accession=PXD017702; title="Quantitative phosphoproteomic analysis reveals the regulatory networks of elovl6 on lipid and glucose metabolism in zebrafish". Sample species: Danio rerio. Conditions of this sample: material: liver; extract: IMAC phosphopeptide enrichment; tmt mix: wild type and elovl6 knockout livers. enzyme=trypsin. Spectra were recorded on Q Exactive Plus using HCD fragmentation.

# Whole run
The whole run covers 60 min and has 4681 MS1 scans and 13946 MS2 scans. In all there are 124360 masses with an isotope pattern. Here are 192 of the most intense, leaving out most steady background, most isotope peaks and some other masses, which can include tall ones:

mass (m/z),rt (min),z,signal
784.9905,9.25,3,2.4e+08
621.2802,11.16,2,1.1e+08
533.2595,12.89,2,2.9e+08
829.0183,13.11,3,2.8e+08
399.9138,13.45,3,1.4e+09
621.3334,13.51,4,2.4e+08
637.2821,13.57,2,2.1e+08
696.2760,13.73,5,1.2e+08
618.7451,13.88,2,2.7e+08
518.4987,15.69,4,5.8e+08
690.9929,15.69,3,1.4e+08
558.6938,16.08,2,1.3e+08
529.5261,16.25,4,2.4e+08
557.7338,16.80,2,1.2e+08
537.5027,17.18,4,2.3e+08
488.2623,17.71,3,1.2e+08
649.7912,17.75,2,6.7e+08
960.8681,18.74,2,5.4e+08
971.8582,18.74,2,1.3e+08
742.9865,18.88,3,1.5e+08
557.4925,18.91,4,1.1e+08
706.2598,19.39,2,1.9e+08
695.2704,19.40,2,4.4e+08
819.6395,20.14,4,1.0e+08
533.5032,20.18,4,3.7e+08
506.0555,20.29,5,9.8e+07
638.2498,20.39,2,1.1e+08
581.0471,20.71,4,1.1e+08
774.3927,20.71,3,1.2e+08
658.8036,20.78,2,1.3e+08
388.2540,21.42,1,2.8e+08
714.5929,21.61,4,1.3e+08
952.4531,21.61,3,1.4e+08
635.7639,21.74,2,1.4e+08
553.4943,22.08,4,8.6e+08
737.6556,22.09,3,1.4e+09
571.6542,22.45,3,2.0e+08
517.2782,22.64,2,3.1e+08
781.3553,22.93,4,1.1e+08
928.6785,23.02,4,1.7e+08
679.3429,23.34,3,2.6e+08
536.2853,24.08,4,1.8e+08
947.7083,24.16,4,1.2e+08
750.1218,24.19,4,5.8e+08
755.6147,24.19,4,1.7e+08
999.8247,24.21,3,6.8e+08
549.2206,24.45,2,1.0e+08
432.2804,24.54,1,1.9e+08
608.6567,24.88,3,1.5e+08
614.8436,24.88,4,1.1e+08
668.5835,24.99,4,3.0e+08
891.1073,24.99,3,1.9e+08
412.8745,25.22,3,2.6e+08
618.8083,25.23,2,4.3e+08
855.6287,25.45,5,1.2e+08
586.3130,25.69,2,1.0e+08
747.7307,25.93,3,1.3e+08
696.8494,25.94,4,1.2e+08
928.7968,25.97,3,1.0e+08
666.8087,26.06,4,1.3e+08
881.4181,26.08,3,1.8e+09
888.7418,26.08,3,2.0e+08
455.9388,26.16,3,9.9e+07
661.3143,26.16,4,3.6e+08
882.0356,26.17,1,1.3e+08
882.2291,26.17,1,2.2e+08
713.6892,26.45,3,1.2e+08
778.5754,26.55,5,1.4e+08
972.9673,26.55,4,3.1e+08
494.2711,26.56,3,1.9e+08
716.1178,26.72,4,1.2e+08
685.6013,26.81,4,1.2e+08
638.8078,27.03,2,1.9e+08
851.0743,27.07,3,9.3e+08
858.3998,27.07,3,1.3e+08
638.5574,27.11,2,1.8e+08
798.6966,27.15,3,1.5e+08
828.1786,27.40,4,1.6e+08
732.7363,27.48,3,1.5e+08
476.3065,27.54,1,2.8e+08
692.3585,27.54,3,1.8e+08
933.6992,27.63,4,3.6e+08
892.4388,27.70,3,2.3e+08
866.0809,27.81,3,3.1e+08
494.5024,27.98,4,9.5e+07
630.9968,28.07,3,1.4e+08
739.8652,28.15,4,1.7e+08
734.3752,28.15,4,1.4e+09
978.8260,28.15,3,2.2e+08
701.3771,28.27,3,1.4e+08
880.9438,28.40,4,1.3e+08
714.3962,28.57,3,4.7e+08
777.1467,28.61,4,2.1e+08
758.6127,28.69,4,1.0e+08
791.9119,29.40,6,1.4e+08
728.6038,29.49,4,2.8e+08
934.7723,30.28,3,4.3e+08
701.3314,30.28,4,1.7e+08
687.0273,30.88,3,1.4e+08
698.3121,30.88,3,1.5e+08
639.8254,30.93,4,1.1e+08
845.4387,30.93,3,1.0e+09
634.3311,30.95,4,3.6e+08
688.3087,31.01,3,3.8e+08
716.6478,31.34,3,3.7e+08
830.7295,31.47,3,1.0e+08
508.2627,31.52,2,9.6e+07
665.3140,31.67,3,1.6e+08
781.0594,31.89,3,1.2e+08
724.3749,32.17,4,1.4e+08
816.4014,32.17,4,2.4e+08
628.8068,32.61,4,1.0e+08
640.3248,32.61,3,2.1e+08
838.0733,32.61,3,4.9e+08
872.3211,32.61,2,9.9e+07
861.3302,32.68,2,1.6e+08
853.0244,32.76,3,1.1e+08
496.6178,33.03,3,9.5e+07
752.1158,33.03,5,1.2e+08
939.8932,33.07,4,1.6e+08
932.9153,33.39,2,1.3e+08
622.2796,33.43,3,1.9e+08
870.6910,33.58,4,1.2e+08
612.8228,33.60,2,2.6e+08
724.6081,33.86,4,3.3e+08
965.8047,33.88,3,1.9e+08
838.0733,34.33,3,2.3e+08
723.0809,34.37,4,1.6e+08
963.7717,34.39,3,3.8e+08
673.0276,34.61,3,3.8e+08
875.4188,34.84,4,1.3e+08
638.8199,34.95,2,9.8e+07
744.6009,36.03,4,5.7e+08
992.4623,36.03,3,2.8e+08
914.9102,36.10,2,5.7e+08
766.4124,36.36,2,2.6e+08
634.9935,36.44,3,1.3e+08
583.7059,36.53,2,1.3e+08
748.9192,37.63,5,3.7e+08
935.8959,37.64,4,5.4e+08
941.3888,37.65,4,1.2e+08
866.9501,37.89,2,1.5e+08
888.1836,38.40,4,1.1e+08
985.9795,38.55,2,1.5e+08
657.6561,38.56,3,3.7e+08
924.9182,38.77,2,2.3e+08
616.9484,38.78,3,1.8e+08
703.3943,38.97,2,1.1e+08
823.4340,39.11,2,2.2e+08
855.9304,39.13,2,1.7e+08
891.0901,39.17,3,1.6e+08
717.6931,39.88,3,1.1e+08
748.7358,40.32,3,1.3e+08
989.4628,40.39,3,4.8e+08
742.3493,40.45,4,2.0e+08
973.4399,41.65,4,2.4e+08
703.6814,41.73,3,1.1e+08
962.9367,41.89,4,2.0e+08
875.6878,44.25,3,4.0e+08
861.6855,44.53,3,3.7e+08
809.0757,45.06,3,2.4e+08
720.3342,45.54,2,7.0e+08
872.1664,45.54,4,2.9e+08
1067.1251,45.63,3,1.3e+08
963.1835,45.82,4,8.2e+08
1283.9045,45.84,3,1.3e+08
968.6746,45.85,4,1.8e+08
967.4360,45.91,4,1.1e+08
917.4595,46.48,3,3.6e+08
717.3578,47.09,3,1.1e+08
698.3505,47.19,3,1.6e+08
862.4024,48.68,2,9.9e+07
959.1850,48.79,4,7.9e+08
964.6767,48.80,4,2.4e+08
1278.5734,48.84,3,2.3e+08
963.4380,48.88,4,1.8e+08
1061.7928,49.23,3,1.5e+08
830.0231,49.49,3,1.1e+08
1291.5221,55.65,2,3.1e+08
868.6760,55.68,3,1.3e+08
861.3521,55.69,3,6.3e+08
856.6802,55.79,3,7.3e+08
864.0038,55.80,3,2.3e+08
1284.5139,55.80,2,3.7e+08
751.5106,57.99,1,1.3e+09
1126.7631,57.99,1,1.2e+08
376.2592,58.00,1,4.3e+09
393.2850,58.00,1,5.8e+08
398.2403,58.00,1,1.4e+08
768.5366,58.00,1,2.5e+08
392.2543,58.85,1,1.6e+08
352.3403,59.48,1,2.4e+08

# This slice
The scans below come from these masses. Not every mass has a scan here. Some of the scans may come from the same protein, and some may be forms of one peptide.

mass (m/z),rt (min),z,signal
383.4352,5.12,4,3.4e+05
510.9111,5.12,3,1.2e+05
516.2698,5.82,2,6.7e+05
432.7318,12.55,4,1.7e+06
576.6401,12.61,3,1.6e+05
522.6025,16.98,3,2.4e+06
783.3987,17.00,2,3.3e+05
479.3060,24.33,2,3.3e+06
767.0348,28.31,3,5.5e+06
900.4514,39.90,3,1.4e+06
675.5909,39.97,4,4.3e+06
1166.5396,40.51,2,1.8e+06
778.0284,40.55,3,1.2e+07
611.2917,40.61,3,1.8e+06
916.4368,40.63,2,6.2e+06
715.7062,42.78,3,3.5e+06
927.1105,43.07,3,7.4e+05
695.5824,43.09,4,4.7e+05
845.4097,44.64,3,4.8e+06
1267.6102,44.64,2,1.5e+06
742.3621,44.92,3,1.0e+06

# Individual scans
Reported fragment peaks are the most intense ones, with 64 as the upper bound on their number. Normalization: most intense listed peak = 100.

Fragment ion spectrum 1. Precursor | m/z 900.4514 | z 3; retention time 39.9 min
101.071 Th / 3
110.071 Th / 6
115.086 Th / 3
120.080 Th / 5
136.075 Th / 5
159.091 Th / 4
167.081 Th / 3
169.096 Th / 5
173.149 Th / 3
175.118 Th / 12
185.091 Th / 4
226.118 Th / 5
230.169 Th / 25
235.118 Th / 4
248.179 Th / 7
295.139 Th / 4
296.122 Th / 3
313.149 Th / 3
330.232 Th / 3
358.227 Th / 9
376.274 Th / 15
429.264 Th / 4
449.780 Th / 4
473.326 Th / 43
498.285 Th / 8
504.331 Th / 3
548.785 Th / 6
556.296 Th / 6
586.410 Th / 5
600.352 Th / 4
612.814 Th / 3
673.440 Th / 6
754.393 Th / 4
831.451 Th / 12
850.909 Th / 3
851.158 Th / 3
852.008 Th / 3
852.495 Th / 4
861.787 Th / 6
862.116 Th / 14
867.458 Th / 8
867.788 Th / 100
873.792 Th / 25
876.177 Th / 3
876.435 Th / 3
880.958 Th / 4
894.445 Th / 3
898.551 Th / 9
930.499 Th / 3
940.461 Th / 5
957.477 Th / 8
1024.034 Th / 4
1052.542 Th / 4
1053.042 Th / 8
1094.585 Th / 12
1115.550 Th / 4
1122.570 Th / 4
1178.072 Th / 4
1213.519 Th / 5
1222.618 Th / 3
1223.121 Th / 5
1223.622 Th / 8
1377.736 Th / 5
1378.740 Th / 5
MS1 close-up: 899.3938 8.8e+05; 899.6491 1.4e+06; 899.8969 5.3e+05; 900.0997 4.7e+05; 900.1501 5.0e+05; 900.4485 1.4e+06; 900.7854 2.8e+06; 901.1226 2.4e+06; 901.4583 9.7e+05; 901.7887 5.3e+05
Possible peptides:
- [+229.1629]-QAS[+79.9663]GGNVDRQPSVPGVVWPHFR (0.99)
Protein: RalBP1-associated Eps domain-containing protein 1 isoform X1 (reps1, A0A8M2B7S1)
Annotation: 867.788 (prec-H3PO4(3+)) | 230.169 (cleaved tag) | 831.451 (y14(2+)) | 1094.585 (y9) | 175.118 (y1) | 358.227 (b1) | 1053.042 (y19(2+) M+1) | 498.285 (b3-H3PO4) | 110.071 (imm H) | 556.296 (y4) | 548.785 (b9-H3PO4(2+)) | 120.080 (imm F) | 940.461 (b8-H3PO4) | 1378.740 (y12 M+1) | 226.118 (QP internal) | 1377.736 (y12) | 159.091 (imm W) | 429.264 (b2) | 1122.570 (y21-H3PO4(2+)) | 1052.542 (y19(2+)) | 295.139 (QPS-H2O internal) | 185.091 (PS internal) | 235.118 (PH internal) | 754.393 (b13-H3PO4(2+)) | 1024.034 (y18(2+)) | 880.958 (b16-H3PO4(2+)) | 330.232 (a1) | 313.149 (QPS internal) | 894.445 (prec-H2O(3+)) | 167.081 (PS-H2O internal) | 101.071 (imm Q) | 612.814 (b10-H3PO4(2+)) | 930.499 (b17-H3PO4(2+))

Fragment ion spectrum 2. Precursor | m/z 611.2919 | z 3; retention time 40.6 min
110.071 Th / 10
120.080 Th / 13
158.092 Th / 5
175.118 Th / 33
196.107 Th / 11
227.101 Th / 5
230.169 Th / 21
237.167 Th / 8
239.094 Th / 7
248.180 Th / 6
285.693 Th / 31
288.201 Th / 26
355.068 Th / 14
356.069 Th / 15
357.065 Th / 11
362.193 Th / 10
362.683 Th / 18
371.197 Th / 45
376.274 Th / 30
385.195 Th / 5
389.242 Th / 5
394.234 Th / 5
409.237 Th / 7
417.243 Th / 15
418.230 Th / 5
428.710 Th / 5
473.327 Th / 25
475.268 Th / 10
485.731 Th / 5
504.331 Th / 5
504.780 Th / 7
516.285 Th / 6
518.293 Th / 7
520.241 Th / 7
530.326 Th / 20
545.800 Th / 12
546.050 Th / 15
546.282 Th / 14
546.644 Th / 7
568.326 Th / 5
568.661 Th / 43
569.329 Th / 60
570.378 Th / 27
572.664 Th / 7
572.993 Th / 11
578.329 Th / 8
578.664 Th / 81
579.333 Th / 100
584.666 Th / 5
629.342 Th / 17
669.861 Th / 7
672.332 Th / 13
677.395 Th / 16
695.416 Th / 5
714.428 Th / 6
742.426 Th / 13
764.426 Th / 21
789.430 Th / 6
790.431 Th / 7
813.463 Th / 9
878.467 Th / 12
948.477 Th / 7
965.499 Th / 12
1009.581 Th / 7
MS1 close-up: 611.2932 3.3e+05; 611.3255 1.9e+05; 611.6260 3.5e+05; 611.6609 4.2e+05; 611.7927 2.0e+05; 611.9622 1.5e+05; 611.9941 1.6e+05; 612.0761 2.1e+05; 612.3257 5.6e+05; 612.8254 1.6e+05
Possible peptides:
- [+229.1629]-MGQGS[+79.9663]PSNSFIEIR (0.99)
Protein: Optineurin (optn, Q5RI56)
Annotation: 175.118 (y1) | 288.201 (y2) | 764.426 (y6) | 230.169 (cleaved tag) | 530.326 (y4) | 677.395 (y5) | 417.243 (y3) | 546.282 (b3) | 672.332 (b5-H3PO4) | 120.080 (imm F) | 878.467 (y7) | 965.499 (y8) | 948.477 (y8-NH3) | 518.293 (a3) | 418.230 (b2) | 158.092 (y1-NH3)

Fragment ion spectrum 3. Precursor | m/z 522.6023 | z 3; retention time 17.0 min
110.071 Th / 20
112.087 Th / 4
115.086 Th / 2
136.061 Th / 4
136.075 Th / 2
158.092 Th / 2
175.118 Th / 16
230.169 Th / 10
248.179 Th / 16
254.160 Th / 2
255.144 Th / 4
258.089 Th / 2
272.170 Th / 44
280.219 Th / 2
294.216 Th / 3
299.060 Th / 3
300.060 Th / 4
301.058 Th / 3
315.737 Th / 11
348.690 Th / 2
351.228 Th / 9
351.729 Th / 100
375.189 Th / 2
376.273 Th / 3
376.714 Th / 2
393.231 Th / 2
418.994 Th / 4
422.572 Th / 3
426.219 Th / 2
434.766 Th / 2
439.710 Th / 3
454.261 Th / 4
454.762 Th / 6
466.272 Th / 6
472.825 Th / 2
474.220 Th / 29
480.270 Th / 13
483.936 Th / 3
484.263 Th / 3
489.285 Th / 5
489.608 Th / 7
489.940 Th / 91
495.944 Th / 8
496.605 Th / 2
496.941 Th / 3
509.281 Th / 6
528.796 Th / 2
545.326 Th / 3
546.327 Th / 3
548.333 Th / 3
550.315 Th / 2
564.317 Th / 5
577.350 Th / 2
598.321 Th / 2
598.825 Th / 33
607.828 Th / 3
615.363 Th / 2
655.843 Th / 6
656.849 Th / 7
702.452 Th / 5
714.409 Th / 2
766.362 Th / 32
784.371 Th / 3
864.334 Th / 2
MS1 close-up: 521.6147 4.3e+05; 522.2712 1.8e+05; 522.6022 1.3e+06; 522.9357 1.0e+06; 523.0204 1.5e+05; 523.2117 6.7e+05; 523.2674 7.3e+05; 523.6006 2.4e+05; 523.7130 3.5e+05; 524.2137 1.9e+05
Possible peptides:
- [+229.1629]-K[+229.1629]DPC[+57.0215]PAS[+79.9663]PR (0.99)
Protein: Amyloid beta precursor protein binding family B member 2 isoform X1 (apbb2b, A0A8N7TDH9)
Annotation: 351.729 (b2(2+)) | 489.940 (prec-H3PO4(3+)) | 272.170 (y2) | 598.825 (b7-H3PO4(2+)) | 766.362 (y7-H3PO4) | 175.118 (y1) | 480.270 (b4(2+)) | 230.169 (cleaved tag) | 509.281 (y5-H3PO4) | 702.452 (b2) | 564.317 (b6(2+)) | 255.144 (y2-NH3) | 112.087 (imm R-NH3) | 294.216 (b1(2+)) | 258.089 (PC[+57.0215] internal) | 528.796 (b5(2+)) | 158.092 (y1-NH3) | 864.334 (y7) | 254.160 (y2-H2O)

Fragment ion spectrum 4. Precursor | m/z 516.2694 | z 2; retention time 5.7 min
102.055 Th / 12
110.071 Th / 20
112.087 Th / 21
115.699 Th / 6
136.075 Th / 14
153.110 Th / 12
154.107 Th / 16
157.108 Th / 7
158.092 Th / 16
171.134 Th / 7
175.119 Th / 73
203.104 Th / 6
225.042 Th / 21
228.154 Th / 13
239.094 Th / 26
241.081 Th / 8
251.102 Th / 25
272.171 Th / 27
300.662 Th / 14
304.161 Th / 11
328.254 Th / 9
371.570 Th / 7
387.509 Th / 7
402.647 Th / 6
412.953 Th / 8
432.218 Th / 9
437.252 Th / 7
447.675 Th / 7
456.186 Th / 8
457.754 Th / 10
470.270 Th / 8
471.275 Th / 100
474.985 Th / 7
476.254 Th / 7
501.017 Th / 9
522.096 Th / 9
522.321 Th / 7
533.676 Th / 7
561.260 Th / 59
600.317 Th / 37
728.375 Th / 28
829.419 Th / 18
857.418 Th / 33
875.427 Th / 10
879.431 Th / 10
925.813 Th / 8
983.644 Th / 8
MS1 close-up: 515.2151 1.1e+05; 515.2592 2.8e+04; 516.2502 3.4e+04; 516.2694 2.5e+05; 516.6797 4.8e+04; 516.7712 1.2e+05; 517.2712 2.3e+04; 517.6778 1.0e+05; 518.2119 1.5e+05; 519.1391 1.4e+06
Possible peptides:
- [+229.1629]-GSPEQER (0.30)
Protein: Zinc finger protein 608 (znf608, A0A8M1RHE1), if the peptide is right
Annotation: 471.275 (b3) | 175.119 (y1) | 561.260 (y4) | 600.317 (b4) | 857.418 (b6) | 728.375 (b5) | 112.087 (imm R-NH3) | 829.419 (a6) | 158.092 (y1-NH3) | 102.055 (imm E) | 304.161 (y2) | 432.218 (y3) | 157.108 (y1-H2O)

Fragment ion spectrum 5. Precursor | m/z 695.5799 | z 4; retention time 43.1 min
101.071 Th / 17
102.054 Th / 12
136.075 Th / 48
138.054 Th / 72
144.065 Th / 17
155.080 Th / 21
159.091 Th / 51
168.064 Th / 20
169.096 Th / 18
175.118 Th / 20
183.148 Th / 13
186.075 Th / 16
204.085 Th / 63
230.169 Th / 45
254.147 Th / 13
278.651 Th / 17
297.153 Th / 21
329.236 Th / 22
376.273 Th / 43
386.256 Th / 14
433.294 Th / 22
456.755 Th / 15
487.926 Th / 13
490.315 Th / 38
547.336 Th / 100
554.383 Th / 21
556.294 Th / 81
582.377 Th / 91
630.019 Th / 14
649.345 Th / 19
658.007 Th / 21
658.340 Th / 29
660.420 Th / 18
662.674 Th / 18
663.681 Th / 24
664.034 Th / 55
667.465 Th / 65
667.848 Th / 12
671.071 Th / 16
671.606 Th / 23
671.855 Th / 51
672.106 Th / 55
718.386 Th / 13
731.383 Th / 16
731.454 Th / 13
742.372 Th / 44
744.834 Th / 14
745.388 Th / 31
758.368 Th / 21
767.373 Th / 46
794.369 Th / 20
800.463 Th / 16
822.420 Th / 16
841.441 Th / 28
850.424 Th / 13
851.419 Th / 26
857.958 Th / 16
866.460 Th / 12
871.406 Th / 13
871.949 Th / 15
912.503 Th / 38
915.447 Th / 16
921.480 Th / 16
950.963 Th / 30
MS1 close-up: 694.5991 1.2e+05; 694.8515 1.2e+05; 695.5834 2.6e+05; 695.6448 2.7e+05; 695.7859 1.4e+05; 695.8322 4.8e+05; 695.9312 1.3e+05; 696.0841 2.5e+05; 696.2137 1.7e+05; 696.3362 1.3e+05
Possible peptides:
- [+229.1629]-QAS[+79.9663]GGNVDRQPS[+79.9663]VPGVVWPHFR (0.90)
Protein: RalBP1-associated Eps domain-containing protein 1 isoform X1 (reps1, A0A8M2B7S1)
Annotation: 556.294 (y4) | 159.091 (imm W) | 230.169 (cleaved tag) | 742.372 (y5) | 841.441 (y6) | 794.369 (b13-H3PO4(2+)) | 175.118 (y1) | 101.071 (imm Q) | 278.651 (y4(2+)) | 744.834 (b12-H3PO4(2+)) | 871.406 (b15-H3PO4(2+))

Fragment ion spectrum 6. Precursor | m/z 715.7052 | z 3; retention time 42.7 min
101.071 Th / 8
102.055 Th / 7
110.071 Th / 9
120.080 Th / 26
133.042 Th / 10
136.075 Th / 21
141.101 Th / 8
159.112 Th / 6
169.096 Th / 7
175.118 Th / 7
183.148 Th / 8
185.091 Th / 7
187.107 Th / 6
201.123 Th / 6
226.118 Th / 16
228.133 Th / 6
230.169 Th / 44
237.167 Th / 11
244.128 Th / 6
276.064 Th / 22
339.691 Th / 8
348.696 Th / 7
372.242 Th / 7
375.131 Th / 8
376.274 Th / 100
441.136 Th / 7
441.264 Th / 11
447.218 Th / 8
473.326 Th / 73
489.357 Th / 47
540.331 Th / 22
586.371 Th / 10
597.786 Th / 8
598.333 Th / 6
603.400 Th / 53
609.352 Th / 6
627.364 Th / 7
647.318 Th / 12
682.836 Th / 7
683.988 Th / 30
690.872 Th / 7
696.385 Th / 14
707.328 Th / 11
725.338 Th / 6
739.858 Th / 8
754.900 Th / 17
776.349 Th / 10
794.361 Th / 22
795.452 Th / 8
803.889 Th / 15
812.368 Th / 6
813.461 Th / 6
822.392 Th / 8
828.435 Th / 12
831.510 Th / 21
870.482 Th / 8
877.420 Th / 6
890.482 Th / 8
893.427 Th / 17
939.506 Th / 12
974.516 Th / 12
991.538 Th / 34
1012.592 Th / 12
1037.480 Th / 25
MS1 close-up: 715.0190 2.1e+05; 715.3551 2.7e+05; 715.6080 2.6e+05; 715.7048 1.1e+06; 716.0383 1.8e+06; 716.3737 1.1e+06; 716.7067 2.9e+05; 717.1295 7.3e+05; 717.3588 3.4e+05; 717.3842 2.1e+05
Possible peptides:
- [+229.1629]-AAS[+79.9663]VSSVGSVC[+57.0215]DLNLK[+229.1629] (0.99)
Protein: Filamin-B isoform X1 (flnba, A0AC58GU10)
Annotation: 376.274 (y1) | 603.400 (y3) | 489.357 (y2) | 230.169 (cleaved tag) | 991.538 (y6) | 1037.480 (b9-H2O) | 540.331 (b4-H3PO4) | 794.361 (b6-H2O) | 276.064 (C[+57.0215]D internal) | 831.510 (y5) | 893.427 (b7-H2O) | 226.118 (SVG-H2O internal) | 974.516 (y6-NH3) | 707.328 (b5-H2O) | 441.264 (b3-H3PO4) | 133.042 (imm C(cam)) | 586.371 (y3-NH3) | 870.482 (b8-H3PO4) | 375.131 (VC[+57.0215]D internal) | 627.364 (b5-H3PO4) | 441.136 (S[+79.9663]VSS internal) | 372.242 (b2) | 169.096 (VS-H2O internal) | 159.112 (VS-CO internal) | 813.461 (b7-H3PO4) | 187.107 (VS internal) | 725.338 (b5) | 228.133 (LN internal) | 244.128 (SVG internal) | 812.368 (b6)

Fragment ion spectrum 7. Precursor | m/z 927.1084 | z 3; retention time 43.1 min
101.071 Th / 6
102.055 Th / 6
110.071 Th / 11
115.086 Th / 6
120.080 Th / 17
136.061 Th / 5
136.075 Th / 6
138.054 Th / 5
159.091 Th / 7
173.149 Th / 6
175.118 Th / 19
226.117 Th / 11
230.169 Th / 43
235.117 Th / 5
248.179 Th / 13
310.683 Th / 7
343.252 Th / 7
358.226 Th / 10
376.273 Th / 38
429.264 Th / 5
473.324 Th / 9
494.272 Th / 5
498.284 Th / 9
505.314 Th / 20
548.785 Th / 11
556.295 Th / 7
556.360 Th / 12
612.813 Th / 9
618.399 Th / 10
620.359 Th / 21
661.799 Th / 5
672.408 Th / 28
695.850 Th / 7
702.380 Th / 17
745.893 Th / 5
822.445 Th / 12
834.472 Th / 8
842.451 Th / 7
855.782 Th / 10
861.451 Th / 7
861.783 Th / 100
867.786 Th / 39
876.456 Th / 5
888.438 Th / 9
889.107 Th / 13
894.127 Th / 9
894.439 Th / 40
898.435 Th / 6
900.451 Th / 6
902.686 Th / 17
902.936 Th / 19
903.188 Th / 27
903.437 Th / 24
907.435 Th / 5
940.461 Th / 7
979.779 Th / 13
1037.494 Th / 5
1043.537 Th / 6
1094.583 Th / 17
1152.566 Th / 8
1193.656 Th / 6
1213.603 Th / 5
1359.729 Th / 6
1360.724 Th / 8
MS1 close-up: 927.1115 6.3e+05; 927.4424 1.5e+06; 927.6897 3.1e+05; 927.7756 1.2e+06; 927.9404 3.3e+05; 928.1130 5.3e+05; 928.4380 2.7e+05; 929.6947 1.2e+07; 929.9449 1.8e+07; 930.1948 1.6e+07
Compared with scan 1, the neutral mass is about 79.97 Da heavier. Shared peaks include that scan's b1, b2, y1, y4 and y9.
Possible peptides:
- [+229.1629]-QAS[+79.9663]GGNVDRQPS[+79.9663]VPGVVWPHFR (0.90)
Protein: RalBP1-associated Eps domain-containing protein 1 isoform X1 (reps1, A0A8M2B7S1)
Annotation: 230.169 (cleaved tag) | 894.439 (prec-H3PO4(3+)) | 175.118 (y1) | 120.080 (imm F) | 1094.583 (y9) | 822.445 (y14-H3PO4(2+)) | 548.785 (b9-H3PO4(2+)) | 110.071 (imm H) | 358.226 (b1) | 612.813 (b10-H3PO4(2+)) | 498.284 (b3-H3PO4) | 1360.724 (y12-H3PO4 M+1) | 556.295 (y4) | 940.461 (b8-H3PO4) | 159.091 (imm W) | 1359.729 (y12-H3PO4) | 1043.537 (y19-H3PO4(2+)) | 1193.656 (y10) | 101.071 (imm Q) | 661.799 (b10(2+)) | 429.264 (b2)

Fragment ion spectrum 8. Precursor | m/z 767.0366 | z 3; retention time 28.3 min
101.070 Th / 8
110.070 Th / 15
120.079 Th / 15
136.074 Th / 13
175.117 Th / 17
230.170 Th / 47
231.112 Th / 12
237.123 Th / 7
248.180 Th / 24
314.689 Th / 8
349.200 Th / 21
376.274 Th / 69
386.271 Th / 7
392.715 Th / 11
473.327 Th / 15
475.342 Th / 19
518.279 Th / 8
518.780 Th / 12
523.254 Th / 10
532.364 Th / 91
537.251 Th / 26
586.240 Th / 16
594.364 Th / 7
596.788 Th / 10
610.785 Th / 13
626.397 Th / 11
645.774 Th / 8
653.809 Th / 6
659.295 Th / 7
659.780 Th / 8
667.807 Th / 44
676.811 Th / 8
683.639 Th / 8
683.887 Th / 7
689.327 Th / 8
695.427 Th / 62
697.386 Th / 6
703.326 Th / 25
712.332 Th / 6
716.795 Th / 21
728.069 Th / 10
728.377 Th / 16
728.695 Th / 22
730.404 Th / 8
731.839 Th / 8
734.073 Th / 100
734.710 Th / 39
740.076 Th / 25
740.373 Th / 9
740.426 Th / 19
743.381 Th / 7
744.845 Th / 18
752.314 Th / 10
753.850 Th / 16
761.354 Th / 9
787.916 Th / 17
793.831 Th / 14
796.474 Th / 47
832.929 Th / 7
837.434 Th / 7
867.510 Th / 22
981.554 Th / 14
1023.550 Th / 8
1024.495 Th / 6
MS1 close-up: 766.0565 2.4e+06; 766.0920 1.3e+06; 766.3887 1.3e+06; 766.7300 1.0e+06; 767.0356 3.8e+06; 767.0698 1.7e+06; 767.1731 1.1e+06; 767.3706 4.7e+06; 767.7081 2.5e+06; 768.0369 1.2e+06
Possible peptides:
- [+229.1629]-RQNS[+79.9663]SC[+57.0215]EFNATYGVK[+229.1629] (0.95)
Protein: TSC complex subunit 1b (tsc1b, E7FEJ0)
Annotation: 532.364 (y3) | 376.274 (y1) | 695.427 (y4) | 230.170 (cleaved tag) | 796.474 (y5) | 667.807 (b9-H3PO4(2+)) | 537.251 (b7-H3PO4(2+)) | 703.326 (b10-H3PO4(2+)) | 867.510 (y6) | 716.795 (b9(2+)) | 349.200 (b4-H3PO4(2+)) | 475.342 (y2) | 586.240 (b7(2+)) | 753.850 (b11-H3PO4(2+)) | 120.079 (imm F) | 981.554 (y7) | 793.831 (b11-H2O(2+)) | 610.785 (b8-H3PO4(2+)) | 136.074 (imm Y) | 392.715 (b5-H3PO4(2+)) | 752.314 (b10(2+)) | 761.354 (prec-NH3(3+)) | 314.689 (b3(2+)) | 101.070 (imm Q) | 659.780 (b8(2+)) | 386.271 (b1) | 697.386 (b4-H3PO4)

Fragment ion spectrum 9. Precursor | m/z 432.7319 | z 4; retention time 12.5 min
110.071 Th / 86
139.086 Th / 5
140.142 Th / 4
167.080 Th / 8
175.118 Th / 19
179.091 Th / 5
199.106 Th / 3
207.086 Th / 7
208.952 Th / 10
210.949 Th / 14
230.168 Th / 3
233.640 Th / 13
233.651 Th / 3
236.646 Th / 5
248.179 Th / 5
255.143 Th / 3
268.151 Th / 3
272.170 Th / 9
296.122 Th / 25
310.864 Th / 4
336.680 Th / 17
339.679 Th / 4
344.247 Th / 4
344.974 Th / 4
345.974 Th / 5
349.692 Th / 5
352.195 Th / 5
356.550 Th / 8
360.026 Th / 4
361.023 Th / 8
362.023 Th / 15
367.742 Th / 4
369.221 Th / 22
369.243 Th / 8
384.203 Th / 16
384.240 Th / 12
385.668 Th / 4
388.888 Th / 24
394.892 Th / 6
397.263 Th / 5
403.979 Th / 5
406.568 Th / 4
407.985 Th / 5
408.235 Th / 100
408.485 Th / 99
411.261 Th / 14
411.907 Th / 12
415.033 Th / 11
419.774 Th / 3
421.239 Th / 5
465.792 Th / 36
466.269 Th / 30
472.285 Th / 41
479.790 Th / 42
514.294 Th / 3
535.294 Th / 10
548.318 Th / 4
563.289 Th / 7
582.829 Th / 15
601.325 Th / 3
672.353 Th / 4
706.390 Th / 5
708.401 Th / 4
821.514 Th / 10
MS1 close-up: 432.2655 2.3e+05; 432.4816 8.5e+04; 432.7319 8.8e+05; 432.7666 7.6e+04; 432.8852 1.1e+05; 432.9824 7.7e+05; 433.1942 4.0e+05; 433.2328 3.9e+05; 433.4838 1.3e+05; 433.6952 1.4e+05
Possible peptides:
- [+229.1629]-RPPLQHHS[+79.9663]PPPR (0.99)
Protein: Serine/arginine-rich splicing factor 9 (srsf9, F1QVC6)
Annotation: 408.235 (prec-H3PO4(4+)) | 408.485 (prec-H3PO4(4+) M+1) | 110.071 (imm H) | 479.790 (b6(2+)) | 466.269 (y4) | 369.221 (y3) | 175.118 (y1) | 336.680 (y6-H3PO4(2+)) | 582.829 (b8-H3PO4(2+)) | 411.261 (b5(2+)) | 233.640 (y4(2+)) | 821.514 (b5) | 535.294 (y5-H3PO4) | 272.170 (y2) | 352.195 (y3-NH3) | 385.668 (y6(2+)) | 672.353 (y6-H3PO4) | 548.318 (b7(2+)) | 233.651 (b2-NH3(2+)) | 230.168 (cleaved tag) | 255.143 (y2-NH3) | 268.151 (y5-H3PO4(2+))

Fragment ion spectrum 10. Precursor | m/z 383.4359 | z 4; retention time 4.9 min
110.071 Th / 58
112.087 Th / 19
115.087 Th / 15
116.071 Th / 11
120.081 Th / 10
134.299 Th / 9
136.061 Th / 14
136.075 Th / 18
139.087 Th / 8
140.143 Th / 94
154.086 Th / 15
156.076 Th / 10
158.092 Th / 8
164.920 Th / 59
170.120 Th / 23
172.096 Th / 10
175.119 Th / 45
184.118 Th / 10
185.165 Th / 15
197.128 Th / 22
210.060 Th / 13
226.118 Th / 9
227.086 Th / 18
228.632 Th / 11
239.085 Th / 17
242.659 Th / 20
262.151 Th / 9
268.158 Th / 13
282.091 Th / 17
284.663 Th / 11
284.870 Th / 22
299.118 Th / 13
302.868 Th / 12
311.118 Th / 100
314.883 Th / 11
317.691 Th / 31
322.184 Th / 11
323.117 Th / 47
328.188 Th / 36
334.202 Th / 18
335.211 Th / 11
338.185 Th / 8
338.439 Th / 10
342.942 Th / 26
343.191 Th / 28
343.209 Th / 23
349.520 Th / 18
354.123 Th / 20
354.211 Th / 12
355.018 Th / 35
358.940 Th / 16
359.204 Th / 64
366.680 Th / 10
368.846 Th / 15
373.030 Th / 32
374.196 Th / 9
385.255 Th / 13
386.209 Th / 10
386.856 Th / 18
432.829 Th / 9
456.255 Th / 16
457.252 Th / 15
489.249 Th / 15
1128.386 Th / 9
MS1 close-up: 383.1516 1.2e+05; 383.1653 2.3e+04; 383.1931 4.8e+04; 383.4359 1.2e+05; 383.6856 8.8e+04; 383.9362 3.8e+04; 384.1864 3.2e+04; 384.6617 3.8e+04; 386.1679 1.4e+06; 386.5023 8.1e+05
Possible peptides:
- [+229.1629]-HM[+15.9949]TRHS[+79.9663]PPSR (0.98)
Protein: Serine/arginine-rich splicing factor 9 (srsf9, F1QVC6)
Annotation: 359.204 (y3) | 110.071 (imm H) | 175.119 (y1) | 112.087 (imm R-NH3) | 358.940 (prec-H3PO4(4+)) | 456.255 (y4) | 489.249 (b6-H3PO4(2+)) | 228.632 (y4(2+)) | 184.118 (b1(2+)) | 386.209 (b4(2+)) | 262.151 (y2) | 158.092 (y1-NH3)

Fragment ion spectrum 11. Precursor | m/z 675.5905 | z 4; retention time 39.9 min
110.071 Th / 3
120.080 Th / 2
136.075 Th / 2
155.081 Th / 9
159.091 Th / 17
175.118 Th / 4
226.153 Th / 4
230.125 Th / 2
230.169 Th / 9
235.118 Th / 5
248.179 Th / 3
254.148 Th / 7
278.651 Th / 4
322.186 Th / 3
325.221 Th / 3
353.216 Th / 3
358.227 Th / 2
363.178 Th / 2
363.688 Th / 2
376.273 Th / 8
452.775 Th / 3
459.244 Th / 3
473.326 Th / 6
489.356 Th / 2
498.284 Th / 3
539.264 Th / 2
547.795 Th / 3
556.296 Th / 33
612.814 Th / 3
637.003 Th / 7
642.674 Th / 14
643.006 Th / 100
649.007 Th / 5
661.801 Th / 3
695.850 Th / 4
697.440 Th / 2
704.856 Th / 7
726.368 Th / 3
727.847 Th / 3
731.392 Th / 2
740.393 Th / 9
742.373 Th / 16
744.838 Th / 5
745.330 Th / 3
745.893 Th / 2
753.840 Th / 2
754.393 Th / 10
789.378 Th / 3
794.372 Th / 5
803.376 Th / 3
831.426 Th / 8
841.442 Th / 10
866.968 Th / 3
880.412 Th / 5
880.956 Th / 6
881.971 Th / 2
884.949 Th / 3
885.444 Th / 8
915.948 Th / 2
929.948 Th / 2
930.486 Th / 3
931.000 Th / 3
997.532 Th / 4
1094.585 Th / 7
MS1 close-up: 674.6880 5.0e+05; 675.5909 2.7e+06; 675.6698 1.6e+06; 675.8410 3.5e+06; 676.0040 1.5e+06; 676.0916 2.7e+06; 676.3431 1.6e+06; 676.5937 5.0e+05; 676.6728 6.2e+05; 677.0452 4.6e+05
The same neutral mass as scan 1, in a different charge state and at about the same time. Shared peaks include that scan's b1, y1, y4 and y9.
Possible peptides:
- [+229.1629]-QAS[+79.9663]GGNVDRQPSVPGVVWPHFR (0.99)
Protein: RalBP1-associated Eps domain-containing protein 1 isoform X1 (reps1, A0A8M2B7S1)
Annotation: 556.296 (y4) | 159.091 (imm W) | 742.373 (y5) | 754.393 (b13-H3PO4(2+)) | 841.442 (y6) | 155.081 (PG internal) | 230.169 (cleaved tag) | 831.426 (b15-H3PO4(2+)) | 704.856 (b12-H3PO4(2+)) | 1094.585 (y9) | 254.148 (VPG internal) | 880.956 (b16-H3PO4(2+)) | 794.372 (b13-H2O(2+)) | 880.412 (b15(2+)) | 744.838 (b12-H2O(2+)) | 235.118 (PH internal) | 997.532 (y8) | 278.651 (y4(2+)) | 175.118 (y1) | 612.814 (b10-H3PO4(2+)) | 110.071 (imm H) | 930.486 (b17-H3PO4(2+)) | 803.376 (b13(2+)) | 353.216 (VPGV internal) | 745.330 (b12-NH3(2+)) | 459.244 (y3) | 322.186 (y2) | 661.801 (b10(2+)) | 498.284 (b3-H3PO4) | 547.795 (y9(2+)) | 726.368 (b6-H3PO4) | 363.178 (y5-NH3(2+)) | 120.080 (imm F) | 753.840 (b12(2+)) | 358.227 (b1) | 230.125 (y3(2+)) | 929.948 (b16(2+)) | 539.264 (y4-NH3)

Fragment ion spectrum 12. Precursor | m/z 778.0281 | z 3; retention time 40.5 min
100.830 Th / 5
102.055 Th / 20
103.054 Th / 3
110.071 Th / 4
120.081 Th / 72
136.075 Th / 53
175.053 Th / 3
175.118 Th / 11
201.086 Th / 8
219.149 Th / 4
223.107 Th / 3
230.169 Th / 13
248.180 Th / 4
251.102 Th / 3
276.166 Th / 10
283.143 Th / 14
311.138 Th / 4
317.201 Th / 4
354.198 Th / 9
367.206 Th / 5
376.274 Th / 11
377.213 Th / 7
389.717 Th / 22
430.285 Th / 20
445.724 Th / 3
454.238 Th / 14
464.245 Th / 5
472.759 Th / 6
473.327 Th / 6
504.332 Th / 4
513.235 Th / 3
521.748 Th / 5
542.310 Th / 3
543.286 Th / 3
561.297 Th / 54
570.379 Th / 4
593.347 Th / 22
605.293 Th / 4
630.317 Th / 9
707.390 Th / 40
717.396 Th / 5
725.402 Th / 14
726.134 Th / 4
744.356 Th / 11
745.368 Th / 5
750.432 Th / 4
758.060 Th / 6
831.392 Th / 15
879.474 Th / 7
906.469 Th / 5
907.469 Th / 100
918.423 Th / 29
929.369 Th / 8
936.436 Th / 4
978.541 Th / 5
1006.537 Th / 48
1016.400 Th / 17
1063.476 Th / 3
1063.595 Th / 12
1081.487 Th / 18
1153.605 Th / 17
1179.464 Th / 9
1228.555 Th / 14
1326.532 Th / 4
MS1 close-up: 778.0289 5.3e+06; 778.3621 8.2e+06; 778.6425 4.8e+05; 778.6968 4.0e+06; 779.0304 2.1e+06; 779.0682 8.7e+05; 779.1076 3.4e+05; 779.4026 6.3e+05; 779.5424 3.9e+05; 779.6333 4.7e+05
Possible peptides:
- [+229.1629]-SLYNAEVFYSSNS[+79.9663]PSTTR (0.99)
Protein: Low density lipoprotein receptor-related protein 5 (lrp5, F1QTJ4)
Annotation: 907.469 (b6) | 120.081 (imm F) | 561.297 (y5) | 136.075 (imm Y) | 1006.537 (b7) | 707.390 (b4) | 918.423 (y9-H3PO4) | 593.347 (b3) | 102.055 (imm E) | 430.285 (b2) | 1081.487 (y10-H3PO4) | 1153.605 (b8) | 1016.400 (y9) | 831.392 (y8-H3PO4) | 283.143 (FY-CO internal) | 1228.555 (y11-H3PO4) | 230.169 (cleaved tag) | 175.118 (y1) | 744.356 (y7-H3PO4) | 276.166 (y2) | 1179.464 (y10) | 630.317 (y6-H3PO4) | 201.086 (AE internal) | 929.369 (y8) | 879.474 (a6) | 377.213 (y3) | 745.368 (prec-H3PO4(3+)) | 978.541 (a7) | 464.245 (y4) | 1326.532 (y11) | 317.201 (b1) | 311.138 (FY internal) | 223.107 (YS-CO internal) | 251.102 (YS internal) | 543.286 (y5-H2O)

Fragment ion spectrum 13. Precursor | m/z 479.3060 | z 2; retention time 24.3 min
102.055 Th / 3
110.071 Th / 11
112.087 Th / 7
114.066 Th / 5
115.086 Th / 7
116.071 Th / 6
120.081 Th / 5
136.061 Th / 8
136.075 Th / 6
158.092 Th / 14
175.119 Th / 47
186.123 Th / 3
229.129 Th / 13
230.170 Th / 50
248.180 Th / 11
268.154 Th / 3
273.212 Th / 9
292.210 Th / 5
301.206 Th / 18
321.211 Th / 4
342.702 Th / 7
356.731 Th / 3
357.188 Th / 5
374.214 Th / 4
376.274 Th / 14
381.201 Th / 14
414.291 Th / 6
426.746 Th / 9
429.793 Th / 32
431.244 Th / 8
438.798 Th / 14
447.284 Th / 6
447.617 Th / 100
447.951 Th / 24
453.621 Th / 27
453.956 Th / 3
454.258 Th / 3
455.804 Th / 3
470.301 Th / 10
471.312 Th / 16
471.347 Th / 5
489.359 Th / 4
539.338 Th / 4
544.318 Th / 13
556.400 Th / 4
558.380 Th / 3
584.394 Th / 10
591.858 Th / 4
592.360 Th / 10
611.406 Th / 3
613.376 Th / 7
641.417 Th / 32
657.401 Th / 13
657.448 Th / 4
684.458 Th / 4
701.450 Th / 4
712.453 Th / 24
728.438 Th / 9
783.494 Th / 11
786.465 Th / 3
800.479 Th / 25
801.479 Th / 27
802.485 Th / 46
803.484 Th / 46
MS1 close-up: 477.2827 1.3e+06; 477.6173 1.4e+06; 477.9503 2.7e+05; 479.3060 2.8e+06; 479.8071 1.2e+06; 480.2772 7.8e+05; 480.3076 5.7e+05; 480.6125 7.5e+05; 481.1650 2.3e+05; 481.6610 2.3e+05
Possible peptides:
- [+229.1629]-ALGIGAAR (0.99)
Protein: Nucleoside diphosphate kinase (nme4, A0AB40E4T4)
Annotation: 230.170 (cleaved tag) | 175.119 (y1) | 641.417 (b5) | 712.453 (b6) | 301.206 (b1) | 471.312 (b3) | 158.092 (y1-NH3) | 544.318 (y6) | 657.401 (y7) | 229.129 (y2-NH3) | 783.494 (b7) | 470.301 (prec-H2O(2+)) | 584.394 (b4) | 273.212 (a1) | 112.087 (imm R-NH3) | 414.291 (b2) | 357.188 (y4-NH3) | 684.458 (a6) | 556.400 (a4) | 374.214 (y4)

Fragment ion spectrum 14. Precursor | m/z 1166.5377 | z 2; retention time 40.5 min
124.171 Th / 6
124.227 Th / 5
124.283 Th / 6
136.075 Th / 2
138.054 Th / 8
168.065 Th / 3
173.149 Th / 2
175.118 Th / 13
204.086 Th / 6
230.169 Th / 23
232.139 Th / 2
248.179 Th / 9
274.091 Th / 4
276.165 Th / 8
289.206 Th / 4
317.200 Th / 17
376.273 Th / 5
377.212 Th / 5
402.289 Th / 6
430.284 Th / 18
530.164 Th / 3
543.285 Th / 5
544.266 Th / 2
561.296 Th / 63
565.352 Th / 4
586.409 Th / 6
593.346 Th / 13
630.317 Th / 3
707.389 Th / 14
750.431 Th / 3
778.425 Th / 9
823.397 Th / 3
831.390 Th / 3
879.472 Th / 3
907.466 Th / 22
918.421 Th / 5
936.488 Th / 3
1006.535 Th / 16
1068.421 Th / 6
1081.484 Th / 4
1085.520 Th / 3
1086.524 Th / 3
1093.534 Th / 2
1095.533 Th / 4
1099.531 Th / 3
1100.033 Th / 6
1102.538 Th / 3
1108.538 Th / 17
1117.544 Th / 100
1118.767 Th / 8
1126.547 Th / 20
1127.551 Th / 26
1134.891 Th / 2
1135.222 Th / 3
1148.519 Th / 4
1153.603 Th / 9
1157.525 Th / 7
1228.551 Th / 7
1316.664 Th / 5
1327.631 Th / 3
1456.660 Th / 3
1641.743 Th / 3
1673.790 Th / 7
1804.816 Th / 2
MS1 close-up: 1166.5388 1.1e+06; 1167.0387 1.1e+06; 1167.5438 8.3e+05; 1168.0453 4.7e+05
Same neutral mass as scan 12, at another charge and at about the same time. Shared peaks include that scan's b4, b6, b7, b8, y1, y2, y3 and y5.
Possible peptides:
- [+229.1629]-SLYNAEVFYSSNS[+79.9663]PSTTR (0.95)
Protein: Low density lipoprotein receptor-related protein 5 (lrp5, F1QTJ4)
Annotation: 1117.544 (prec-H3PO4(2+)) | 561.296 (y5) | 230.169 (cleaved tag) | 907.466 (b6) | 430.284 (b2) | 317.200 (b1) | 1006.535 (b7) | 707.389 (b4) | 593.346 (b3) | 175.118 (y1) | 1153.603 (b8) | 778.425 (b5) | 276.165 (y2) | 1228.551 (y11-H3PO4) | 1157.525 (prec-H2O(2+)) | 1673.790 (b13-H3PO4) | 402.289 (a2) | 377.212 (y3) | 1316.664 (b9) | 918.421 (y9-H3PO4) | 543.285 (y5-H2O) | 1081.484 (y10-H3PO4) | 565.352 (a3) | 289.206 (a1) | 1327.631 (y12-H3PO4) | 1641.743 (y15-H3PO4) | 1456.660 (y13-H3PO4) | 831.390 (y8-H3PO4) | 630.317 (y6-H3PO4) | 879.472 (a6) | 750.431 (a5) | 1804.816 (y16-H3PO4) | 544.266 (y5-NH3) | 136.075 (imm Y)

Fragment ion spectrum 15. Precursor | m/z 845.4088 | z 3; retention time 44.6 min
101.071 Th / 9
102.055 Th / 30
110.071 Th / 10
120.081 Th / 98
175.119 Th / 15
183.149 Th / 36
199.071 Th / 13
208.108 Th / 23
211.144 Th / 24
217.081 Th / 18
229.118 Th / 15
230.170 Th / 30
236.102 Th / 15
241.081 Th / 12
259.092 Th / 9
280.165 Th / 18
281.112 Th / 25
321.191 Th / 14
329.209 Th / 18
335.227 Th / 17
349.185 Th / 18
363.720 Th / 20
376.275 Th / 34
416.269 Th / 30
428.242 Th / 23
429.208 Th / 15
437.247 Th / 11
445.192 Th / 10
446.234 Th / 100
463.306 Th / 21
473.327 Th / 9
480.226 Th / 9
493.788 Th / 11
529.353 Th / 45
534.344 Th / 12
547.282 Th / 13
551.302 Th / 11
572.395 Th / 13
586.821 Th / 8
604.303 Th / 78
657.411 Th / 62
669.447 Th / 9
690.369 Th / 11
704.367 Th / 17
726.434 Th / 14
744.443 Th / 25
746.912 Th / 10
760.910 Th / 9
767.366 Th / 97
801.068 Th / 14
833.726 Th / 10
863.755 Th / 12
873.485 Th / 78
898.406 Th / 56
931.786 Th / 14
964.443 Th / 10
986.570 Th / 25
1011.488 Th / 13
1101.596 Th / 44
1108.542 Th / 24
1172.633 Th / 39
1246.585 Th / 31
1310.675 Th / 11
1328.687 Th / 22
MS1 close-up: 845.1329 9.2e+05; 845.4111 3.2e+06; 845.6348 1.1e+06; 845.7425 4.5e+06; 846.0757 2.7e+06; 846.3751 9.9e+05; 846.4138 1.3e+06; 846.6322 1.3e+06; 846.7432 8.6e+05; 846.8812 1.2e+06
Possible peptides:
- [+229.1629]-SVLQSEIDASS[+79.9663]PLMYGTPSSR (0.95)
- [+229.1629]-SVLQSEIDAS[+79.9663]SPLMYGTPSSR (0.05)
Too few site-determining ions to place the modification firmly.
Protein: DNA replication licensing factor MCM4 (mcm4, Q6NZV2)
Annotation, assuming the first: 446.234 (y4) | 767.366 (y7) | 873.485 (b6) | 604.303 (y6) | 657.411 (b4) | 898.406 (y8) | 529.353 (b3) | 1101.596 (b8) | 1172.633 (b9) | 183.149 (PL-CO internal) | 230.170 (cleaved tag) | 416.269 (b2) | 102.055 (imm E) | 986.570 (b7) | 744.443 (b5) | 211.144 (PL internal) | 1108.542 (y10) | 1328.687 (b11-H3PO4) | 349.185 (y3) | 217.081 (SE internal) | 229.118 (ID internal) | 429.208 (y4-NH3) | 175.119 (y1) | 726.434 (b5-H2O) | 1011.488 (y9) | 199.071 (SE-H2O internal) | 547.282 (y5) | 445.192 (SEID internal) | 101.071 (imm Q)

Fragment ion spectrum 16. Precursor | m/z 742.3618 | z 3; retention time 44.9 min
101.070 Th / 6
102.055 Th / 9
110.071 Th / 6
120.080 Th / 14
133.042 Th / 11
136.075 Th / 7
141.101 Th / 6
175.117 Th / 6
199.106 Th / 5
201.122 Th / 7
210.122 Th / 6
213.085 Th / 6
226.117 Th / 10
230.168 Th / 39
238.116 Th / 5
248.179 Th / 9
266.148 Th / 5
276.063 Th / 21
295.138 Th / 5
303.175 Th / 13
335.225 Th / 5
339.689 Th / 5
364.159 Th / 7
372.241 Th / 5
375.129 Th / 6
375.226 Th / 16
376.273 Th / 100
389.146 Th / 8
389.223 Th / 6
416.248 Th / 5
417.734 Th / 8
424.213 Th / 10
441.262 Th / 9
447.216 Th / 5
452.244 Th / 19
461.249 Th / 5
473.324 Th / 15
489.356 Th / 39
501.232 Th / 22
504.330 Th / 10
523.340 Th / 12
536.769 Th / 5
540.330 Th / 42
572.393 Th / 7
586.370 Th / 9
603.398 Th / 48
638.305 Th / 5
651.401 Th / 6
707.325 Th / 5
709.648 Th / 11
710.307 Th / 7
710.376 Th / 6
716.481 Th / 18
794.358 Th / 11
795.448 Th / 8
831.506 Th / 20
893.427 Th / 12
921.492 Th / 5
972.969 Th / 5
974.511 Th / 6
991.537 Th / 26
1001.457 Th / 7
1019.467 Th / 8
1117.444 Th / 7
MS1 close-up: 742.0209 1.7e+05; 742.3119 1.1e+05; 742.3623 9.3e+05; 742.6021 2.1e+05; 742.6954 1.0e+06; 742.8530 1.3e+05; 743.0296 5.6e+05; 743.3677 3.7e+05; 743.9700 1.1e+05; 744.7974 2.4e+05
Relative to scan 6, this peptide measures about 79.97 Da heavier. Recurring here: that scan's b2, y1, y2, y3, y5 and y6.
Possible peptides:
- [+229.1629]-AAS[+79.9663]VS[+79.9663]SVGSVC[+57.0215]DLNLK[+229.1629] (0.60)
- [+229.1629]-AAS[+79.9663]VSS[+79.9663]VGSVC[+57.0215]DLNLK[+229.1629] (0.35)
Too few site-determining ions to place the modification firmly.
Protein: Filamin-B isoform X1 (flnba, A0AC58GU10)
Annotation, assuming the first: 376.273 (y1) | 603.398 (y3) | 540.330 (b4-H3PO4) | 489.356 (y2) | 230.168 (cleaved tag) | 991.537 (y6) | 276.063 (C[+57.0215]D internal) | 831.506 (y5) | 716.481 (y4) | 893.427 (b7-H3PO4) | 133.042 (imm C(cam)) | 794.358 (b6-H3PO4) | 441.262 (b3-H3PO4) | 586.370 (y3-NH3) | 389.146 (C[+57.0215]DL internal) | 1117.444 (b9-H2O) | 974.511 (y6-NH3) | 375.129 (VC[+57.0215]D internal) | 638.305 (b4) | 707.325 (b5-H3PO4) | 372.241 (b2)

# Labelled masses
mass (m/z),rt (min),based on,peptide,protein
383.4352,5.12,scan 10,[+229.1629]-HM[+15.9949]TRHS[+79.9663]PPSR,srsf9
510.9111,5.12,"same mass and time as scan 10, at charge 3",[+229.1629]-HM[+15.9949]TRHS[+79.9663]PPSR,srsf9
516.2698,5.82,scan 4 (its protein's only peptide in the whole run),[+229.1629]-GSPEQER (only a guess),"znf608, if the peptide is right (rests on one peptide)"
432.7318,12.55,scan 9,[+229.1629]-RPPLQHHS[+79.9663]PPPR,srsf9
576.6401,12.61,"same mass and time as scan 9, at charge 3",[+229.1629]-RPPLQHHS[+79.9663]PPPR,srsf9
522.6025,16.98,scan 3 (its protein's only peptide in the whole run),[+229.1629]-K[+229.1629]DPC[+57.0215]PAS[+79.9663]PR,apbb2b (rests on one peptide)
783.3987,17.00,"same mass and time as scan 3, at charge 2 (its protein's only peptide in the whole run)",[+229.1629]-K[+229.1629]DPC[+57.0215]PAS[+79.9663]PR,apbb2b (rests on one peptide)
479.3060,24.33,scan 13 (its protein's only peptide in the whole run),[+229.1629]-ALGIGAAR,nme4 (rests on one peptide)
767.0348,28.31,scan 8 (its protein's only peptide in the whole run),[+229.1629]-RQNS[+79.9663]SC[+57.0215]EFNATYGVK[+229.1629],tsc1b (rests on one peptide)
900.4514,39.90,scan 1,[+229.1629]-QAS[+79.9663]GGNVDRQPSVPGVVWPHFR,reps1
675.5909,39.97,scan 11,[+229.1629]-QAS[+79.9663]GGNVDRQPSVPGVVWPHFR,reps1
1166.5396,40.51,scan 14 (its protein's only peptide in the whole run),[+229.1629]-SLYNAEVFYSSNS[+79.9663]PSTTR,lrp5 (rests on one peptide)
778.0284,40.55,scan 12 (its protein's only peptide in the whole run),[+229.1629]-SLYNAEVFYSSNS[+79.9663]PSTTR,lrp5 (rests on one peptide)
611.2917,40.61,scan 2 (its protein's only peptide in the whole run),[+229.1629]-MGQGS[+79.9663]PSNSFIEIR,optn (rests on one peptide)
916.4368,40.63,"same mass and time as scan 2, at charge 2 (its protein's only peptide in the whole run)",[+229.1629]-MGQGS[+79.9663]PSNSFIEIR,optn (rests on one peptide)
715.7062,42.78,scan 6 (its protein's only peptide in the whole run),[+229.1629]-AAS[+79.9663]VSSVGSVC[+57.0215]DLNLK[+229.1629],flnba (rests on one peptide)
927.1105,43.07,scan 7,[+229.1629]-QAS[+79.9663]GGNVDRQPS[+79.9663]VPGVVWPHFR,reps1
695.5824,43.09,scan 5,[+229.1629]-QAS[+79.9663]GGNVDRQPS[+79.9663]VPGVVWPHFR,reps1
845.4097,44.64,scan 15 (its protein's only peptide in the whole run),[+229.1629]-SVLQSEIDASS[+79.9663]PLMYGTPSSR (site uncertain),mcm4 (rests on one peptide)
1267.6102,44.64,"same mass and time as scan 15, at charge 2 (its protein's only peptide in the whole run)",[+229.1629]-SVLQSEIDASS[+79.9663]PLMYGTPSSR (site uncertain),mcm4 (rests on one peptide)
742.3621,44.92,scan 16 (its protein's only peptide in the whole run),[+229.1629]-AAS[+79.9663]VS[+79.9663]SVGSVC[+57.0215]DLNLK[+229.1629] (site uncertain),flnba (rests on one peptide)

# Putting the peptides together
- Scans 9 and 10: 2 peptides of Serine/arginine-rich splicing factor 9 (srsf9, F1QVC6). These scans cover residues 221-242 of its 245 residues.